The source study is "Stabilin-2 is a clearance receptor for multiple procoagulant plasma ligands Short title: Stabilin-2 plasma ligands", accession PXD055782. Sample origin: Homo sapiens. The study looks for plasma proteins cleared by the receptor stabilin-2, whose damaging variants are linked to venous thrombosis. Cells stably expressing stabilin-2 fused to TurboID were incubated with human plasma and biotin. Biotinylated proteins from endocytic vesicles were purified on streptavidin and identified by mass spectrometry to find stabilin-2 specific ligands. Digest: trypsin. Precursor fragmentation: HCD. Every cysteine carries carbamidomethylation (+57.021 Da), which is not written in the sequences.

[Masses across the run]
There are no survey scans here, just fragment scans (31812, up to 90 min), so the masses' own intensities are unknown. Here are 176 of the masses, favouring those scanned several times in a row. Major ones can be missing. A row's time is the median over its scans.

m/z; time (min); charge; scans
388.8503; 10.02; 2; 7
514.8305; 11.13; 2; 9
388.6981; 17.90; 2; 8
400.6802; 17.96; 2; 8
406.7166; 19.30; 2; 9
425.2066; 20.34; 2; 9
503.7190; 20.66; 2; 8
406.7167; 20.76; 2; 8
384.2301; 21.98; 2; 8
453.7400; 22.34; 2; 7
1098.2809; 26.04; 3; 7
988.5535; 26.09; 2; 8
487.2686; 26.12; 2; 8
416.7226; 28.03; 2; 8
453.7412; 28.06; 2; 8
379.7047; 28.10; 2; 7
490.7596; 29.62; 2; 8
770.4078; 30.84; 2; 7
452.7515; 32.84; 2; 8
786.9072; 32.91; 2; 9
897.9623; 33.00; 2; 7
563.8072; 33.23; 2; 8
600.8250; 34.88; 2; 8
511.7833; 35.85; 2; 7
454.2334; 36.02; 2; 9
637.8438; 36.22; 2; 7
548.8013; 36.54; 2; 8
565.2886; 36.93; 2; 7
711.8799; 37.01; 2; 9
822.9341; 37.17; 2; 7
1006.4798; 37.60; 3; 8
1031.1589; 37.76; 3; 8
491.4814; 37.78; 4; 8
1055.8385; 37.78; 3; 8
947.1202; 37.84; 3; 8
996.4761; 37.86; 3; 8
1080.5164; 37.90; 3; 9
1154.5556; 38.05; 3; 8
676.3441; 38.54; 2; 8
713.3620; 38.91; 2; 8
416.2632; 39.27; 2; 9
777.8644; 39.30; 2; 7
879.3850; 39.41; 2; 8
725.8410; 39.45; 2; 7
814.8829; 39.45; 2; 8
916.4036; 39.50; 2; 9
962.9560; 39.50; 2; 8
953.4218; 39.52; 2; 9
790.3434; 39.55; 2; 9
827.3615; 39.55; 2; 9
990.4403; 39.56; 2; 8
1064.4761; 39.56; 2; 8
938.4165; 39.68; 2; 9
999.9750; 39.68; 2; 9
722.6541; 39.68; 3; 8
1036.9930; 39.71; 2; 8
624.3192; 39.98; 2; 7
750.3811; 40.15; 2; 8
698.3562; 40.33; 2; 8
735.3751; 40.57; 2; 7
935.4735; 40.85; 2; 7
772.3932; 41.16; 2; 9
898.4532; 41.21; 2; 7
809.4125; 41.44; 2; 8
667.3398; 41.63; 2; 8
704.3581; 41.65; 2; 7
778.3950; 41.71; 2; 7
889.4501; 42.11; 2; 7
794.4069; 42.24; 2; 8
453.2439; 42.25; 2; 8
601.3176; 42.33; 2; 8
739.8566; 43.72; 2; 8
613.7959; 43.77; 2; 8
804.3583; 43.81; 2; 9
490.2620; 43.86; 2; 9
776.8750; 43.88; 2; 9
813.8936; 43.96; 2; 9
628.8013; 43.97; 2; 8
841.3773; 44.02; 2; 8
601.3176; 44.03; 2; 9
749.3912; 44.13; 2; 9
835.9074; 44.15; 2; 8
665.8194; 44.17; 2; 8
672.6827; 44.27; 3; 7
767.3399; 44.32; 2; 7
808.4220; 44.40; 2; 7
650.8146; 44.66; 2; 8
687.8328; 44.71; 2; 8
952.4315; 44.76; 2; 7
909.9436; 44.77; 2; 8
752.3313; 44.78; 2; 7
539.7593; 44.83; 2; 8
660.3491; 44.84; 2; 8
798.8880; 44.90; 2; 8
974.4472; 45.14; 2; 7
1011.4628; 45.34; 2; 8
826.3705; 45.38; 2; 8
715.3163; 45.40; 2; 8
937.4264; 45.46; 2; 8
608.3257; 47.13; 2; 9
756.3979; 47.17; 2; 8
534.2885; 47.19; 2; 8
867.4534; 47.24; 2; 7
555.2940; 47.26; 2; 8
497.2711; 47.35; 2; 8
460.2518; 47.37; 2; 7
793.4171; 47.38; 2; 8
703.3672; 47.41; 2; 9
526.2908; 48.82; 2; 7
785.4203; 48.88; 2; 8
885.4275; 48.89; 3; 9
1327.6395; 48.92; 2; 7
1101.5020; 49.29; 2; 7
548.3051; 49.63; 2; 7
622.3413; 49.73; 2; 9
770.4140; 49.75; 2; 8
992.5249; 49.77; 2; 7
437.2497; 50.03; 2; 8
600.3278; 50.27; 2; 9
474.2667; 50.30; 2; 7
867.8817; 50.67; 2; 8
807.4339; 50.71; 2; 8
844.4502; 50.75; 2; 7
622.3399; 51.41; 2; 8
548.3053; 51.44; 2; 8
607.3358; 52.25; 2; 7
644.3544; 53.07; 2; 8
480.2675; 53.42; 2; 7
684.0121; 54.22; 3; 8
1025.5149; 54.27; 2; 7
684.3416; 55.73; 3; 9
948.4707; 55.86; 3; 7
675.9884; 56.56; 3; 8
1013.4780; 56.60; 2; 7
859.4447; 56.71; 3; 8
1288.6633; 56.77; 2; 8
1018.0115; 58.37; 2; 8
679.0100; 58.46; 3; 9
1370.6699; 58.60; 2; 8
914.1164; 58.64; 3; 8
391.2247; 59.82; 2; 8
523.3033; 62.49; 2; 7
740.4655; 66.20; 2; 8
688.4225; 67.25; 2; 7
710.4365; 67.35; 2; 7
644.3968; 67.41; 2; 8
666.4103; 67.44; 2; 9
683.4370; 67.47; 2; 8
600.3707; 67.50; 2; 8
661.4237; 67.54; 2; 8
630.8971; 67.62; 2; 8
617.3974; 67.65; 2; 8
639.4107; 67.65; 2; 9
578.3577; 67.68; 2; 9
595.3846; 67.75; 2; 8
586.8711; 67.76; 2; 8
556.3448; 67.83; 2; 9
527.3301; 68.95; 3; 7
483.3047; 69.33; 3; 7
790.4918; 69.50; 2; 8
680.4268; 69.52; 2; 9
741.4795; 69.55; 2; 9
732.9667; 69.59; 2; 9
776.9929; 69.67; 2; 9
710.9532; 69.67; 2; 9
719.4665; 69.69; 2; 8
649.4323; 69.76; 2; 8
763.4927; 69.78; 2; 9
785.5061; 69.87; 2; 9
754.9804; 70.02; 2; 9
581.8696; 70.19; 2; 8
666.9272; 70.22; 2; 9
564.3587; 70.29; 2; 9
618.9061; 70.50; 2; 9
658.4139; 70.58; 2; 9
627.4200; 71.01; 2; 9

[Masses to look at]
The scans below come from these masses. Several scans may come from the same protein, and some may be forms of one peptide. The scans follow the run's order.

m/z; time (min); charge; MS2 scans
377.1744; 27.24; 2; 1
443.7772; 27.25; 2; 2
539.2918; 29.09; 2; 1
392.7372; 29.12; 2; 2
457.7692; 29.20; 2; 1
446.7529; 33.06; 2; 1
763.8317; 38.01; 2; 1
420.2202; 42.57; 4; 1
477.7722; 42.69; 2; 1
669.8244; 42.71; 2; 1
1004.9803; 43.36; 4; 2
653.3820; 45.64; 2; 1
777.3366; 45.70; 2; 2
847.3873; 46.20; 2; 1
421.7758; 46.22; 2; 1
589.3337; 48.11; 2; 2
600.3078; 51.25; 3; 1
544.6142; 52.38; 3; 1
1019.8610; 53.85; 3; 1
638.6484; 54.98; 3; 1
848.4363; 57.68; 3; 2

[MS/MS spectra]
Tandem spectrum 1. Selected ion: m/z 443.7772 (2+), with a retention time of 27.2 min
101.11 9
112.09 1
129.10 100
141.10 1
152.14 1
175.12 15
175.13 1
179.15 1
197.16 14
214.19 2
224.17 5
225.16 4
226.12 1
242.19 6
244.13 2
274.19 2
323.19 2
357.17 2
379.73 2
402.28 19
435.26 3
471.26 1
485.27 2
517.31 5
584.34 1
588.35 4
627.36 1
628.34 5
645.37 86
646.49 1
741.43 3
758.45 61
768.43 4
Ions assigned:
175.12: y1 +R
274.19: y2 +V
402.28: y3 +K
517.31: y4 +D
588.35: y5 +A
645.37: y6 +G
323.19: y6++
758.45: y7 +L
379.73: y7++
242.19: b2 +KL
485.27: b5 +GAD
627.36: y6-H2O
628.34: y6-NH3
741.43: y7-NH3
224.17: b2-H2O
225.16: b2-NH3
101.11: a1
214.19: a2
435.26: parent-NH3++
244.13: int(DK)
357.17: int(LGAD)
112.09: imm R-NH3
Best hit: KLGADKVR
Est. probability: 99%
Alternative assignments: none in contention

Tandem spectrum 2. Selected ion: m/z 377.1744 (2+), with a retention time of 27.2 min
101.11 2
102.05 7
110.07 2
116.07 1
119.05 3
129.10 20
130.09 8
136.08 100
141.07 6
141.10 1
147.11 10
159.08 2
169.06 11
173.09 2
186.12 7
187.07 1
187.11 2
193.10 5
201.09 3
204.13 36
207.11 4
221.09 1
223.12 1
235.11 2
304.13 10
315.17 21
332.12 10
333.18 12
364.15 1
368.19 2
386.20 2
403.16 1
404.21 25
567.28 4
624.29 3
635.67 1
Ions assigned:
147.11: y1 +K
204.13: y2 +G
333.18: y3 +E
404.21: y4 +A
567.28: y5 +Y
624.29: y6 +G
187.07: b2 +EG
129.10: y1-H2O
130.09: y1-NH3
186.12: y2-H2O
187.11: y2-NH3
315.17: y3-H2O
386.20: y4-H2O
169.06: b2-H2O
332.12: b3-H2O
403.16: b4-H2O
102.05: a1
159.08: a2
173.09: int(AE-CO)
193.10: int(GY-CO)
201.09: int(AE)
207.11: int(YA-CO)
221.09: int(GY)
235.11: int(YA)
364.15: int(YAE)
101.11: imm K
136.08: imm Y
Best hit: EGYAEGK
Est. probability: 99%
Alternative assignments: none in contention

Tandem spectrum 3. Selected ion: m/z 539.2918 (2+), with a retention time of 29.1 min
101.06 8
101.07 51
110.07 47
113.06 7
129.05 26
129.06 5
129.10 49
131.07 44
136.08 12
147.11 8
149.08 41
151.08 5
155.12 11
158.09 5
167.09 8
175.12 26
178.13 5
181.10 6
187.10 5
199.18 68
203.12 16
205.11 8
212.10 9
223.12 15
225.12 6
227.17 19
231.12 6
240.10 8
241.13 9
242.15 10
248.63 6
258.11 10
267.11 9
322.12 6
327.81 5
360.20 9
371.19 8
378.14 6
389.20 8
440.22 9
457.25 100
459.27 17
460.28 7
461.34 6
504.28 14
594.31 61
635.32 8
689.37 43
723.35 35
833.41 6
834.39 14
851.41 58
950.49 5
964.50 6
Ions assigned:
175.12: y1 +R
360.20: y3 +NA
457.25: y4 +P
594.31: y5 +H
723.35: y6 +E
851.41: y7 +Q
964.50: y8 +L
227.17: b2 +LL
158.09: y1-NH3
440.22: y4-NH3
199.18: a2
212.10: int(PN)
240.10: int(QE-H2O)
242.15: int(LQ)
258.11: int(QE)
267.11: int(EH)
101.07: imm Q
110.07: imm H
Best hit: LLQEHPNAR
Est. probability: 99%
Alternative assignments: none in contention

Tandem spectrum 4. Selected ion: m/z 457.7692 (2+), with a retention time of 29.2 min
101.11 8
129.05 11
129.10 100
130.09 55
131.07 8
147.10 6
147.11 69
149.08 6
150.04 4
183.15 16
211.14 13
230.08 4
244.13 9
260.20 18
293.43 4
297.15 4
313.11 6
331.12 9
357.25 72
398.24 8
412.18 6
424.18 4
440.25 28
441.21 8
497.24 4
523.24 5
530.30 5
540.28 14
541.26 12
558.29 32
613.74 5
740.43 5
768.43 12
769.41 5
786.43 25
Ions assigned:
147.11: y1 +K
260.20: y2 +L
357.25: y3 +P
786.43: y7
244.13: b2 +KD
558.29: b5 +NTV
768.43: b7 +PL
129.10: y1-H2O
130.09: y1-NH3
441.21: b4-H2O
540.28: b5-H2O
541.26: b5-NH3
101.11: a1
740.43: a7
183.15: int(PL-CO)
211.14: int(PL)
230.08: int(DN)
313.11: int(DNT-H2O)
331.12: int(DNT)
Best hit: KDNTVPLK
Est. probability: 99%
Alternative assignments: none in contention

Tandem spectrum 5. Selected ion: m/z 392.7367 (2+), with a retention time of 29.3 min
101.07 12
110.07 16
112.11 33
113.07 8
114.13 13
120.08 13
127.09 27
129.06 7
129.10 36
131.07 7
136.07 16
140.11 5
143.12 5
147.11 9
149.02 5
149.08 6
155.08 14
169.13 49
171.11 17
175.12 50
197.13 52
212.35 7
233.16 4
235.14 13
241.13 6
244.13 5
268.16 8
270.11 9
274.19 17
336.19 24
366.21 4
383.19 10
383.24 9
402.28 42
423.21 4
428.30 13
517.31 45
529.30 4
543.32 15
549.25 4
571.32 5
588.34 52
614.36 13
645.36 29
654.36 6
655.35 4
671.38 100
Ions assigned: no assignments
Best hit: unassigned

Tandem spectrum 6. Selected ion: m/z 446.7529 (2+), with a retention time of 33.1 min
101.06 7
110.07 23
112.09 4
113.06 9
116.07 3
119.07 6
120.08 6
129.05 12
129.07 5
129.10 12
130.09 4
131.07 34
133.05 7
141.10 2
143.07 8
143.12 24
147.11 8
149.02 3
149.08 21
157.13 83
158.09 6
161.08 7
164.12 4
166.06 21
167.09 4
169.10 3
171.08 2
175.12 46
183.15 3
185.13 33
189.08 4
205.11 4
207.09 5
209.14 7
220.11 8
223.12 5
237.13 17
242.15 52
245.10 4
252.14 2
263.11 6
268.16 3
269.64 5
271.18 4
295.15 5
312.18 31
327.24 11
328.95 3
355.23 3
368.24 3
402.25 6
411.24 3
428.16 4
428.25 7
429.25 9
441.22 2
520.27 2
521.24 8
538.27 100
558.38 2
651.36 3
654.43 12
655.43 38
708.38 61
Ions assigned:
175.12: y1 +R
312.18: y2 +H
441.22: y3 +E
538.27: y4 +P
269.64: y4++
651.36: y5 +I
708.38: y6 +G
411.24: y7++ +I
185.13: b2 +AI
242.15: b3 +G
355.23: b4 +I
158.09: y1-NH3
295.15: y2-NH3
520.27: y4-H2O
521.24: y4-NH3
157.13: a2
327.24: a4
268.16: int(GIP)
110.07: imm H
112.09: imm R-NH3
Best hit: AIGIPEHR
Est. probability: 99%
Alternative assignments: none in contention

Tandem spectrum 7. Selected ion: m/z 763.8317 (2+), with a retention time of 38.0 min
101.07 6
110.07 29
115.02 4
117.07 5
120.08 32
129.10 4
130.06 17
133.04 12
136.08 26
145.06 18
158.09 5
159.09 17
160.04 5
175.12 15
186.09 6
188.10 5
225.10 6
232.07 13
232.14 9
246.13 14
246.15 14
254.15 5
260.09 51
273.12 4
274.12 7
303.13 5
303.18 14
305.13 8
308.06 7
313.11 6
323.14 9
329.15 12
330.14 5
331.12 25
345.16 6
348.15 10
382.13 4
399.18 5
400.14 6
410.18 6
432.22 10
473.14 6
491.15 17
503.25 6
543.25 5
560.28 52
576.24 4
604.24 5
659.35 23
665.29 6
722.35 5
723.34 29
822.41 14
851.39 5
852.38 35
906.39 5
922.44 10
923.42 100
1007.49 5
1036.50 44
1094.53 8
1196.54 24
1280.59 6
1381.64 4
Ions assigned:
175.12: y1 +R
232.14: y2 +G
303.18: y3 +A
432.22: y4 +Q[Deamidated]
560.28: y5 +Q
723.34: y6 +Y
852.38: y7 +E
923.42: y8 +A
1036.50: y9 +I
1196.54: y10 +C
145.06: b2 +SG
260.09: b3 +D
331.12: b4 +A
491.15: b5 +C
604.24: b6 +I
158.09: y1-NH3
543.25: y5-NH3
906.39: y8-NH3
313.11: b4-H2O
473.14: b5-H2O
117.07: a2
303.13: a4
576.24: a6
232.07: int(AC)
246.13: int(CI-CO)
274.12: int(CI)
329.15: int(QQ[Deamidated]A)
345.16: int(ACI)
101.07: imm Q
133.04: imm C(cam)
136.08: imm Y
Best hit: SGDACIAEYQQ[Deamidated]AGR
Est. probability: 95%
Alternative assignments: none in contention

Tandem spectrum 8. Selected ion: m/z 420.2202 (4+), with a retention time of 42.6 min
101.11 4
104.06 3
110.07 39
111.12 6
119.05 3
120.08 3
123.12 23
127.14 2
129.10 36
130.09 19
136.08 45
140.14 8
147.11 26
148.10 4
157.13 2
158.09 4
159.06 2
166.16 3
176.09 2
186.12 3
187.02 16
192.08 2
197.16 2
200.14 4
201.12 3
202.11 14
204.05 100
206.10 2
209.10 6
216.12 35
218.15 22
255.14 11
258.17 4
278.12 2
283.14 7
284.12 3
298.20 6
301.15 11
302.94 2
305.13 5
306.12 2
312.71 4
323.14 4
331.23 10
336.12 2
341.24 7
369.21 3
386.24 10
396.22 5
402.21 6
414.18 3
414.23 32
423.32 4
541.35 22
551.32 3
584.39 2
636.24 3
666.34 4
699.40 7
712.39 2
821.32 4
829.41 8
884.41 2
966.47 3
Ions assigned:
147.11: y1 +K
218.15: y2 +A
331.23: y3 +L
551.32: y5 +GY
666.34: y6 +D
829.41: y7 +Y
966.47: y8 +H
186.12: b2 +KG
301.15: b3 +D
414.23: b4 +L
712.39: b7 +LNA
129.10: y1-H2O
130.09: y1-NH3
200.14: y2-H2O
201.12: y2-NH3
283.14: b3-H2O
284.12: b3-NH3
396.22: b4-H2O
101.11: a1
386.24: a4
323.14: int(NAH)
336.12: int(YDG)
110.07: imm H
136.08: imm Y
Best hit: KGDLLNAHYDGYLAK
Est. probability: 99%
Alternative assignments: none in contention

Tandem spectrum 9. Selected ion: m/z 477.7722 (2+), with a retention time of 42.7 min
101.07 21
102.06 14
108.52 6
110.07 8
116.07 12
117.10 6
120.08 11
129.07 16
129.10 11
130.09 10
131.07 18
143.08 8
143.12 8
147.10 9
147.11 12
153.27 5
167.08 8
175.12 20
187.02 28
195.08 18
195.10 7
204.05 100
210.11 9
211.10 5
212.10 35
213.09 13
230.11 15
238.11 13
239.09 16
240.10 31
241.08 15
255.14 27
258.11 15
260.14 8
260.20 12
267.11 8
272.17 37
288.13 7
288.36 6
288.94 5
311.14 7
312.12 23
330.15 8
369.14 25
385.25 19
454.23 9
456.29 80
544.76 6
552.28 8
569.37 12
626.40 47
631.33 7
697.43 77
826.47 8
Ions assigned:
175.12: y1 +R
272.17: y2 +P
385.25: y3 +L
456.29: y4 +A
569.37: y5 +L
626.40: y6 +G
697.43: y7 +A
826.47: y8 +E
258.11: b2 +QE
255.14: y2-NH3
240.10: b2-H2O
241.08: b2-NH3
311.14: b3-H2O
312.12: b3-NH3
369.14: b4-NH3
552.28: b6-H2O
101.07: a1
230.11: a2
129.07: int(AG)
102.06: imm E
Best hit: QEAGLALPR
Est. probability: 99%
Alternative assignments: none in contention

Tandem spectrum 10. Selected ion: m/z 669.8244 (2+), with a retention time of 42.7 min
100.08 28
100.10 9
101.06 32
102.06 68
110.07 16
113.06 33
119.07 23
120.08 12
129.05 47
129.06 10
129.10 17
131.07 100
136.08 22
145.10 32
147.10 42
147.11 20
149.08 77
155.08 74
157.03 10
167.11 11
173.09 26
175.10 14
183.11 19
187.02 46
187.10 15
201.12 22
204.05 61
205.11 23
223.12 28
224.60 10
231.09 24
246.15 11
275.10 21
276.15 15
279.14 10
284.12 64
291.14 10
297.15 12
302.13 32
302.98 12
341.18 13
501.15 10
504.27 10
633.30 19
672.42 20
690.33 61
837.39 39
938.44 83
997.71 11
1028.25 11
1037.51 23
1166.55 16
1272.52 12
Ions assigned:
147.11: y1 +K
276.15: y2 +E
504.27: y4 +EV
690.33: y6 +GE
837.39: y7 +F
938.44: y8 +T
1037.51: y9 +V
1166.55: y10 +E
173.09: b2 +AT
302.13: b3 +E
129.10: y1-H2O
155.08: b2-H2O
284.12: b3-H2O
145.10: a2
102.06: imm E
120.08: imm F
Best hit: ATEVTFGEEVEK
Est. probability: 99%
Alternative assignments: none in contention

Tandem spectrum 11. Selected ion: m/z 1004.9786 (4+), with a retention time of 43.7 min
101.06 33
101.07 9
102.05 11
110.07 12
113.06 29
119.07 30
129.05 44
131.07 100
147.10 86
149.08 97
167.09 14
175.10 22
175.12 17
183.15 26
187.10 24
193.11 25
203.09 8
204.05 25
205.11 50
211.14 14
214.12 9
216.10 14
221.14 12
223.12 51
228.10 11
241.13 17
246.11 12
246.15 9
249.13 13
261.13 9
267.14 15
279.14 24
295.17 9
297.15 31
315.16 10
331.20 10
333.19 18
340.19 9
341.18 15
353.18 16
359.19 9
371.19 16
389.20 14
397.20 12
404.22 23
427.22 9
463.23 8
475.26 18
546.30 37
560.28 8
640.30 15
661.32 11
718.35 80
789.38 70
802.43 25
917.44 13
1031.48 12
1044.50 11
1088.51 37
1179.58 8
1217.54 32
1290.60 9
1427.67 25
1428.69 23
Ions assigned:
175.12: y1 +R
246.15: y2 +A
333.19: y3 +S
404.22: y4 +A
475.26: y5 +A
661.32: y7 +DA
718.35: y8 +G
789.38: y9 +A
917.44: y10 +Q
1031.48: y11 +N
1088.51: y12 +G
1217.54: y13 +E
1427.67: y15 +PI
1290.60: y37+++
546.30: b4
1044.50: b18++
214.12: int(AAA)
340.19: int(PIE)
353.18: int(EIQ-H2O)
371.19: int(EIQ)
397.20: int(PIEG)
101.07: imm Q
102.05: imm E
Best hit: FREIQQELSSGRNEGQLN[Deamidated]GETNTPIEGNQAGDAAASAR
Est. probability: 60%
Alternative assignments: FREIQQELSSGRN[Deamidated]EGQLNGETNTPIEGNQAGDAAASAR (10%); FREIQQELSSGR[Deamidated]NEGQLNGETNTPIEGNQAGDAAASAR (5%); something unlisted (25%)

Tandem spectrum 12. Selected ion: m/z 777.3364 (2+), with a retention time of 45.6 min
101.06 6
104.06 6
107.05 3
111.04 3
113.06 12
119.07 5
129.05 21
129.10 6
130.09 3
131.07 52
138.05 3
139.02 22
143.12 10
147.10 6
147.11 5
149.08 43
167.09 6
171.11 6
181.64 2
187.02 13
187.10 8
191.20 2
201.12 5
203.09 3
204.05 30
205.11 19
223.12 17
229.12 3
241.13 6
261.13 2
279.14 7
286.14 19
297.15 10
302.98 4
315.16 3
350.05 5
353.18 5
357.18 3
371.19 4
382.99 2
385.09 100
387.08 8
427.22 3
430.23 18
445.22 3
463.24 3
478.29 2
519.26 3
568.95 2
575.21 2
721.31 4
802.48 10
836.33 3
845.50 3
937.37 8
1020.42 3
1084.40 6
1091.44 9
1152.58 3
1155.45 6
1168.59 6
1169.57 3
Ions assigned:
147.11: y1 +K
430.23: y4 +PGE
721.31: y6 +MC
836.33: y7 +D
937.37: y8 +T
1084.40: y9 +M[Oxidation]
1155.45: y10 +A
171.11: b2 +GL
286.14: b3 +D
129.10: y1-H2O
130.09: y1-NH3
315.16: y3-H2O
1020.42: y9-CH4SO
1091.44: y10-CH4SO
143.12: a2
Best hit: GLDIAM[Oxidation]TDMCPGEK
Est. probability: 99%
Alternative assignments: none in contention

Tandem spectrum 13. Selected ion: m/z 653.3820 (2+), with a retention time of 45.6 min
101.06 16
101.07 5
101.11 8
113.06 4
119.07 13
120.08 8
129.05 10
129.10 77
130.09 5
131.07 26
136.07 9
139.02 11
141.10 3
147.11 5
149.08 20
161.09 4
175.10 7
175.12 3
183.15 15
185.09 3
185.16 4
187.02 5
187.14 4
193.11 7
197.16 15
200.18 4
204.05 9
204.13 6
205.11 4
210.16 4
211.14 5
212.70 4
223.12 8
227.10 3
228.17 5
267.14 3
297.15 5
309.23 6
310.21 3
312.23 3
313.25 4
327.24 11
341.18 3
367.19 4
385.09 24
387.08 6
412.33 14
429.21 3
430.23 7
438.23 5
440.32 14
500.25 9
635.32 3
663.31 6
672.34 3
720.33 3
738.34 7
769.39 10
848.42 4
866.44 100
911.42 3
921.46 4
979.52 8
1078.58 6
Ions assigned:
147.11: y1 +K
204.13: y2 +G
367.19: y3 +Y
438.23: y4 +A
672.34: y6 +SF
769.39: y7 +P
866.44: y8 +P
979.52: y9 +I
1078.58: y10 +V
228.17: b2 +KV
327.24: b3 +V
440.32: b4 +I
129.10: y1-H2O
130.09: y1-NH3
848.42: y8-H2O
210.16: b2-H2O
211.14: b2-NH3
309.23: b3-H2O
310.21: b3-NH3
101.11: a1
200.18: a2
412.33: a4
312.23: int(VVI)
429.21: int(PPSF)
500.25: int(PPSFA)
663.31: int(PPSFAY)
120.08: imm F
136.07: imm Y
Best hit: KVVIPPSFAYGK
Est. probability: 99%
Alternative assignments: none in contention

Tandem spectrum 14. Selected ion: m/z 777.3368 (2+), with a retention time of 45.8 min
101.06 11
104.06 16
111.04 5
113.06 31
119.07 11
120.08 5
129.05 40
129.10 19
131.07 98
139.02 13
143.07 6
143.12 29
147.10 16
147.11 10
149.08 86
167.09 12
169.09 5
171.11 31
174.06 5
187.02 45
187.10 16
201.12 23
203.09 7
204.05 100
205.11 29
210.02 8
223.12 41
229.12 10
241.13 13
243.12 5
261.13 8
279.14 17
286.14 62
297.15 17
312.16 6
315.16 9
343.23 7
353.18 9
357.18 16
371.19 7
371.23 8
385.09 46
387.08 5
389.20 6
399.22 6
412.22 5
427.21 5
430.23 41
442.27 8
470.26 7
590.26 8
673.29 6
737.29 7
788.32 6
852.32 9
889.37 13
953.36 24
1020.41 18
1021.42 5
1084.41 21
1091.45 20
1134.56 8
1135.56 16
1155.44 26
Same precursor as scan 12 and at about the same time. A modification may sit on another residue here, which would move the fragments between the two sites. Recurring here: that scan's b2, b3, y1, y4, y9 and y10.
Ions assigned:
147.11: y1 +K
430.23: y4 +PGE
590.26: y5 +C
737.29: y6 +M[Oxidation]
852.32: y7 +D
953.36: y8 +T
1084.41: y9 +M
1155.44: y10 +A
171.11: b2 +GL
286.14: b3 +D
399.22: b4 +I
470.26: b5 +A
129.10: y1-H2O
315.16: y3-H2O
412.22: y4-H2O
673.29: y6-CH4SO
788.32: y7-CH4SO
1020.41: y9-CH4SO
1091.45: y10-CH4SO
143.12: a2
371.23: a4
442.27: a5
Best hit: GLDIAMTDM[Oxidation]CPGEK
Est. probability: 99%
Alternative assignments: none in contention

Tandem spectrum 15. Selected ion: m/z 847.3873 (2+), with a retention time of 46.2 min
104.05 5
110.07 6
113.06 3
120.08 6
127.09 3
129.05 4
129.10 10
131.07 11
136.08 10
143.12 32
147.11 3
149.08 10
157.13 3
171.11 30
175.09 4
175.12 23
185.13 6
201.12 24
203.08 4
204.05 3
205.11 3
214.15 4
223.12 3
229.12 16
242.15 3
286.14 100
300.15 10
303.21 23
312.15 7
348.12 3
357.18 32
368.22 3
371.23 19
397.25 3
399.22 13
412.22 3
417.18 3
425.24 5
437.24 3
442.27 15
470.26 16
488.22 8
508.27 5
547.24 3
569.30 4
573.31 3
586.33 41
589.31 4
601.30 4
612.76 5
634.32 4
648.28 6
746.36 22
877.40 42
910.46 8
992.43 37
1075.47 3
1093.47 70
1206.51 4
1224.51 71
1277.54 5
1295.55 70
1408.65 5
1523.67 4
Compared with scan 14, this peptide measures about 140.10 Da heavier. Recurring here: scan 14's b2, b3, b4 and b5. Shifted by that mass: scan 14's y6 to 877.40 (y7 here), y7 to 992.43 (y8 here), y8 to 1093.47 (y9 here), y9 to 1224.51 (y10 here), y10 to 1295.55 (y11 here).
Ions assigned:
175.12: y1 +R
303.21: y2 +K
586.33: y5 +PGE
746.36: y6 +C
877.40: y7 +M
992.43: y8 +D
1093.47: y9 +T
547.24: y9++
1224.51: y10 +M
612.76: y10++
1295.55: y11 +A
648.28: y11++
1523.67: y13 +DI
171.11: b2 +GL
286.14: b3 +D
399.22: b4 +I
470.26: b5 +A
601.30: b6 +M
569.30: y5-NH3
1075.47: y9-H2O
1206.51: y10-H2O
1277.54: y11-H2O
143.12: a2
371.23: a4
442.27: a5
573.31: a6
157.13: int(IA-CO)
175.09: int(AM-CO)
185.13: int(IA)
201.12: int(LD-CO)
203.08: int(AM)
229.12: int(LD)
300.15: int(DIA)
348.12: int(MTD)
412.22: int(PGEK)
104.05: imm M
Best hit: GLDIAMTDMCPGEKR
Est. probability: 99%
Alternative assignments: none in contention

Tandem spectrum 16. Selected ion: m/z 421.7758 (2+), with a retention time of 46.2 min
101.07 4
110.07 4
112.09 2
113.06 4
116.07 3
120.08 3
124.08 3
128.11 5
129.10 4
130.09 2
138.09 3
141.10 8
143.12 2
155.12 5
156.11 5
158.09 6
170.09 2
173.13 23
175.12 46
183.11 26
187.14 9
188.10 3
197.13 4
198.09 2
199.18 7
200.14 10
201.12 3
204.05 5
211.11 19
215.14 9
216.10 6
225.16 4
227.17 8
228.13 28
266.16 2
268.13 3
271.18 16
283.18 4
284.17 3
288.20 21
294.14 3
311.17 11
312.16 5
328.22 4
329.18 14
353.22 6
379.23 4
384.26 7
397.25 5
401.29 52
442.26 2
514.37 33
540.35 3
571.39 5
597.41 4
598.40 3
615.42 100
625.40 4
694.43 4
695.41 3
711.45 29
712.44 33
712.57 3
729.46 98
Ions assigned:
175.12: y1 +R
288.20: y2 +L
401.29: y3 +I
514.37: y4 +L
615.42: y5 +T
729.46: y6 +N
228.13: b2 +IN
329.18: b3 +T
442.26: b4 +L
158.09: y1-NH3
271.18: y2-NH3
384.26: y3-NH3
597.41: y5-H2O
711.45: y6-H2O
712.44: y6-NH3
211.11: b2-NH3
311.17: b3-H2O
312.16: b3-NH3
200.14: a2
187.14: int(TL-CO)
188.10: int(NT-CO)
197.13: int(TL-H2O)
198.09: int(NT-H2O)
199.18: int(LI-CO)
215.14: int(TL)
216.10: int(NT)
227.17: int(LI)
328.22: int(TLI)
112.09: imm R-NH3
Best hit: INTLILR
Est. probability: 90%
Alternative assignments: none in contention

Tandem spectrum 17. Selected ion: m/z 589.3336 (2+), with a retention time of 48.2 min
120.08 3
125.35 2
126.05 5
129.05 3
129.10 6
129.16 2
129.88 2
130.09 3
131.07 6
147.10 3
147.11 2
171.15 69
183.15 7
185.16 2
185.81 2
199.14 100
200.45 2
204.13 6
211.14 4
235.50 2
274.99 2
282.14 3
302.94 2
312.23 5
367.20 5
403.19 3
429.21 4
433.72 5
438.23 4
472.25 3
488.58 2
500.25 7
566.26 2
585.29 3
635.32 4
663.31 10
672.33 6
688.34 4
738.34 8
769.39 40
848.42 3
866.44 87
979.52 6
Compared with scan 13, this peptide measures about 128.10 Da lighter. Shared peaks include that scan's y1, y2, y3, y4, y6, y7, y8 and y9. Shifted by that mass: scan 13's b3 to 199.14 (b2 here), b4 to 312.23 (b3 here).
Ions assigned:
147.11: y1 +K
204.13: y2 +G
367.20: y3 +Y
438.23: y4 +A
672.33: y6 +SF
769.39: y7 +P
866.44: y8 +P
433.72: y8++
979.52: y9 +I
199.14: b2 +VV
312.23: b3 +I
129.10: y1-H2O
130.09: y1-NH3
848.42: y8-H2O
171.15: a2
183.15: int(IP-CO)
211.14: int(IP)
282.14: int(PPS)
403.19: int(PSFA)
429.21: int(PPSF)
500.25: int(PPSFA)
566.26: int(PSFAY)
663.31: int(PPSFAY)
120.08: imm F
Best hit: VVIPPSFAYGK
Est. probability: 99%
Alternative assignments: none in contention

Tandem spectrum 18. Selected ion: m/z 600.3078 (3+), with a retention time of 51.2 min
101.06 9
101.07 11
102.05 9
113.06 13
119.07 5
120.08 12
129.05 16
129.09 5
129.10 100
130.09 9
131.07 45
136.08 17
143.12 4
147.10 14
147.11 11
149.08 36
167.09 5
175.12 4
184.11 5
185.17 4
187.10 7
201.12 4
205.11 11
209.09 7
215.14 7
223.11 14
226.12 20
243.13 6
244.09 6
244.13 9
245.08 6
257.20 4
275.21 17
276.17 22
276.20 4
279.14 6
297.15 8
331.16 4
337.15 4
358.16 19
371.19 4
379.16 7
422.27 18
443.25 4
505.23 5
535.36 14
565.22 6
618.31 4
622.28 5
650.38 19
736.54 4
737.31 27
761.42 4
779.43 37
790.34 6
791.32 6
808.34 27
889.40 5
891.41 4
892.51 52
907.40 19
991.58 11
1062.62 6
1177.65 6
Ions assigned:
147.11: y1 +K
275.21: y2 +K
422.27: y3 +F
535.36: y4 +I
650.38: y5 +D
779.43: y6 +E
892.51: y7 +L
991.58: y8 +V
1062.62: y9 +A
1177.65: y10 +D
244.13: b2 +DK
331.16: b3 +S
622.28: b5 +YQ
737.31: b6 +D
808.34: b7 +A
907.40: b8 +V
129.10: y1-H2O
130.09: y1-NH3
257.20: y2-H2O
761.42: y6-H2O
226.12: b2-H2O
790.34: b7-H2O
791.32: b7-NH3
889.40: b8-H2O
215.14: int(LE-CO)
243.13: int(LE)
244.09: int(QD)
245.08: int(ED)
276.17: int(FK)
358.16: int(LED)
379.16: int(SYQ)
505.23: int(EDIF)
101.07: imm Q
102.05: imm E
120.08: imm F
136.08: imm Y
Best hit: DKSYQDAVLEDIFKK
Est. probability: 90%
Alternative assignments: none in contention

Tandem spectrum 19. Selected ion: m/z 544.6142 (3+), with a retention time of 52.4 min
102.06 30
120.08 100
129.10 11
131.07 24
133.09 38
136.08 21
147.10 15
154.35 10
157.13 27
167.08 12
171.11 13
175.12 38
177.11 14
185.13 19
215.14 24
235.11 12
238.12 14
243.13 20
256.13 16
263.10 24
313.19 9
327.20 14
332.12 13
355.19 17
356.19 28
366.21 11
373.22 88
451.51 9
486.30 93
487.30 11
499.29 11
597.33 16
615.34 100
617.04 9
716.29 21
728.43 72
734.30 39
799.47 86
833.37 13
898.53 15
Ions assigned:
175.12: y1 +R
373.22: y3 +PT
486.30: y4 +L
615.34: y5 +E
728.43: y6 +L
799.47: y7 +A
898.53: y8 +V
263.10: b2 +FD
734.30: b7
833.37: b8 +V
356.19: y3-NH3
597.33: y5-H2O
332.12: b3-H2O
716.29: b7-H2O
235.11: a2
157.13: int(AL-CO)
171.11: int(AV)
185.13: int(AL)
215.14: int(LE-CO)
238.12: int(PSA-H2O)
243.13: int(LE)
256.13: int(PSA)
355.19: int(PSAV)
102.06: imm E
120.08: imm F
Best hit: FDSEPSAVALELPTR
Est. probability: 99%
Alternative assignments: none in contention

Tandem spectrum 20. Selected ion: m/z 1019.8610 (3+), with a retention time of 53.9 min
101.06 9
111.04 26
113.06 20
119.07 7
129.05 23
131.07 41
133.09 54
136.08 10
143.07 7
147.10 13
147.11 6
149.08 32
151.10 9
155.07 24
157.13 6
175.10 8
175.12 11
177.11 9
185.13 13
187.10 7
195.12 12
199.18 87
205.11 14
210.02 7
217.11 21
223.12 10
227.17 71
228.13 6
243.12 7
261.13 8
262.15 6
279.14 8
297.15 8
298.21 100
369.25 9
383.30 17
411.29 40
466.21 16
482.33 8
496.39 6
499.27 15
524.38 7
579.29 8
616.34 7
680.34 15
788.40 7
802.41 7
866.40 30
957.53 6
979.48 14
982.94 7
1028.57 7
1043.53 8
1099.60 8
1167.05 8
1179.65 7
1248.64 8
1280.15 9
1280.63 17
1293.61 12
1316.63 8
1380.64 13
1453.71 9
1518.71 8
Ions assigned:
147.11: y1 +K
227.17: b2 +LI
298.21: b3 +A
411.29: b4 +L
524.38: b5 +L
1453.71: b14
199.18: a2
383.30: a4
496.39: a5
369.25: int(ALLA)
Best hit: LIALLAN[Deamidated]GEFHSGEQLGETLGM[Oxidation]SRAAINK
Est. probability: 30%
Alternative assignments: LIALLANGEFHSGEQLGETLGM[Oxidation]SRAAIN[Deamidated]K (20%); something unlisted (50%)

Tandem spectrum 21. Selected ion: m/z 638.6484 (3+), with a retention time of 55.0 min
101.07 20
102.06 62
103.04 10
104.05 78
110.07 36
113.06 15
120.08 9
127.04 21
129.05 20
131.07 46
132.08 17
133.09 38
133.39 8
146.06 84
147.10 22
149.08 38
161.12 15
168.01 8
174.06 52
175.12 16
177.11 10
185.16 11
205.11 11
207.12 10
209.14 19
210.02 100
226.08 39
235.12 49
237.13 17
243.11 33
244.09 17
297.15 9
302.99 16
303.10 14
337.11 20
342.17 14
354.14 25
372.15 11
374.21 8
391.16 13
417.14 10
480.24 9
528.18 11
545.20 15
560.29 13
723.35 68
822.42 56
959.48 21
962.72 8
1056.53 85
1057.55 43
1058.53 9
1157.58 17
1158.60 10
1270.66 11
Ions assigned:
175.12: y1 +R
560.29: y4 +WAQ
723.35: y5 +Y
822.42: y6 +V
959.48: y7 +H
480.24: y7++
1056.53: y8 +P
1157.58: y9 +T
1270.66: y10 +L
174.06: b1 +[Acetyl]-M
303.10: b2 +E
417.14: b3 +N
545.20: b4 +Q
528.18: b4-NH3
146.06: a1
207.12: int(PH-CO)
209.14: int(HV-CO)
226.08: int(EN-H2O)
235.12: int(PH)
237.13: int(HV)
243.11: int(NQ)
244.09: int(EN)
342.17: int(NQV)
354.14: int(ENQ-H2O)
372.15: int(ENQ)
101.07: imm Q
102.06: imm E
104.05: imm M
110.07: imm H
Best hit: [Acetyl]-MENQVLTPHVYWAQR
Est. probability: 99%
Alternative assignments: none in contention

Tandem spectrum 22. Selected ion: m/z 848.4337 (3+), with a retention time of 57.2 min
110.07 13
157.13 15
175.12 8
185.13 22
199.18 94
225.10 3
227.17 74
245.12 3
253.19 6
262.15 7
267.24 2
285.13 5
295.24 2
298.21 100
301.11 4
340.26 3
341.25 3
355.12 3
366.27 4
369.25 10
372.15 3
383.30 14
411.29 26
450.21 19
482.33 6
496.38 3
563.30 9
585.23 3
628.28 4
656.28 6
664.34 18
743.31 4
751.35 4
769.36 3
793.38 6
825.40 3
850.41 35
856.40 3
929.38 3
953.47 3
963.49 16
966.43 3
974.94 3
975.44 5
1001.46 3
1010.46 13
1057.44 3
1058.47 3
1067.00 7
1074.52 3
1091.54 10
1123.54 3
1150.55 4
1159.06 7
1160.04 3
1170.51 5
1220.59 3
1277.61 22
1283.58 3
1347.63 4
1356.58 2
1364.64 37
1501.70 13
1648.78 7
Ions assigned:
175.12: y1 +R
262.15: y2 +S
450.21: y4 +GM
563.30: y5 +L
664.34: y6 +T
793.38: y7 +E
850.41: y8 +G
963.49: y9 +L
1091.54: y10 +Q
1220.59: y11 +E
1277.61: y12 +G
1364.64: y13 +S
1501.70: y14 +H
751.35: y14++
1648.78: y15 +F
974.94: y18++ +NGE
1010.46: y19++ +A
1067.00: y20++ +L
1123.54: y21++ +L
1159.06: y22++ +A
227.17: b2 +LI
298.21: b3 +A
411.29: b4 +L
245.12: y2-NH3
1074.52: y10-NH3
966.43: y18-NH3++
1001.46: y19-H2O++
1150.55: y22-NH3++
199.18: a2
383.30: a4
157.13: int(IA-CO)
185.13: int(IA)
225.10: int(HS)
285.13: int(FH)
301.11: int(NGE)
369.25: int(ALLA)
110.07: imm H
975.44: y18++ M+1
Best hit: LIALLANGEFHSGEQLGETLGMSR
Est. probability: 99%
Alternative assignments: none in contention

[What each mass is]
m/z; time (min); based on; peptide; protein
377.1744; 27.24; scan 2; EGYAEGK; FKBP7
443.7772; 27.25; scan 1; KLGADKVR; birA of Escherichia coli, a contaminant
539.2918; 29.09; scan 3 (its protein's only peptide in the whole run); LLQEHPNAR; NPPC (rests on one peptide)
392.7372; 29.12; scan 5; not assigned; -
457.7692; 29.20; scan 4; KDNTVPLK; birA of Escherichia coli, a contaminant
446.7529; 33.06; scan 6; AIGIPEHR; TXNDC16
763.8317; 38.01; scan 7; SGDACIAEYQQ[Deamidated]AGR; birA of Escherichia coli, a contaminant
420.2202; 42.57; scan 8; KGDLLNAHYDGYLAK; FKBP7
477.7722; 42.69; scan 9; QEAGLALPR; P3H3
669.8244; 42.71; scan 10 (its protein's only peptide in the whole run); ATEVTFGEEVEK; VCAN (rests on one peptide)
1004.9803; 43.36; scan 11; FREIQQELSSGRNEGQLN[Deamidated]GETNTPIEGNQAGDAAASAR (uncertain); SON, if the peptide is right
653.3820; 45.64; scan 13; KVVIPPSFAYGK; FKBP7
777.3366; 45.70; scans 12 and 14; GLDIAMTDM[Oxidation]CPGEK; FKBP7
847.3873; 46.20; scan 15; GLDIAMTDMCPGEKR; FKBP7
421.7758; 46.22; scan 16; INTLILR; -
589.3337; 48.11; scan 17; VVIPPSFAYGK; FKBP7
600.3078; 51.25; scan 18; DKSYQDAVLEDIFKK; FKBP7
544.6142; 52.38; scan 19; FDSEPSAVALELPTR; SON
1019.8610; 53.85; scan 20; LIALLAN[Deamidated]GEFHSGEQLGETLGM[Oxidation]SRAAINK (only a guess); birA of Escherichia coli, a contaminant, if the peptide is right
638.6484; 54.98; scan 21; [Acetyl]-MENQVLTPHVYWAQR; HACD3
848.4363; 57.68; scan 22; LIALLANGEFHSGEQLGETLGMSR; birA of Escherichia coli, a contaminant

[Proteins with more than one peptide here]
- Scans 1, 4, 7 and 22: 4 peptides of Bifunctional ligase/repressor BirA (birA, P06709, Escherichia coli), a common contaminant. These scans cover residues 2-33, 103-116 and 163-170 of its 321 residues. Scan 20 may belong here too.
- Scans 2, 8, 12, 13, 14, 15, 17 and 18: 7 peptides of Peptidyl-prolyl cis-trans isomerase FKBP7 (FKBP7, Q9Y680). These scans cover residues 52-66, 95-128 and 186-200 of its 222 residues.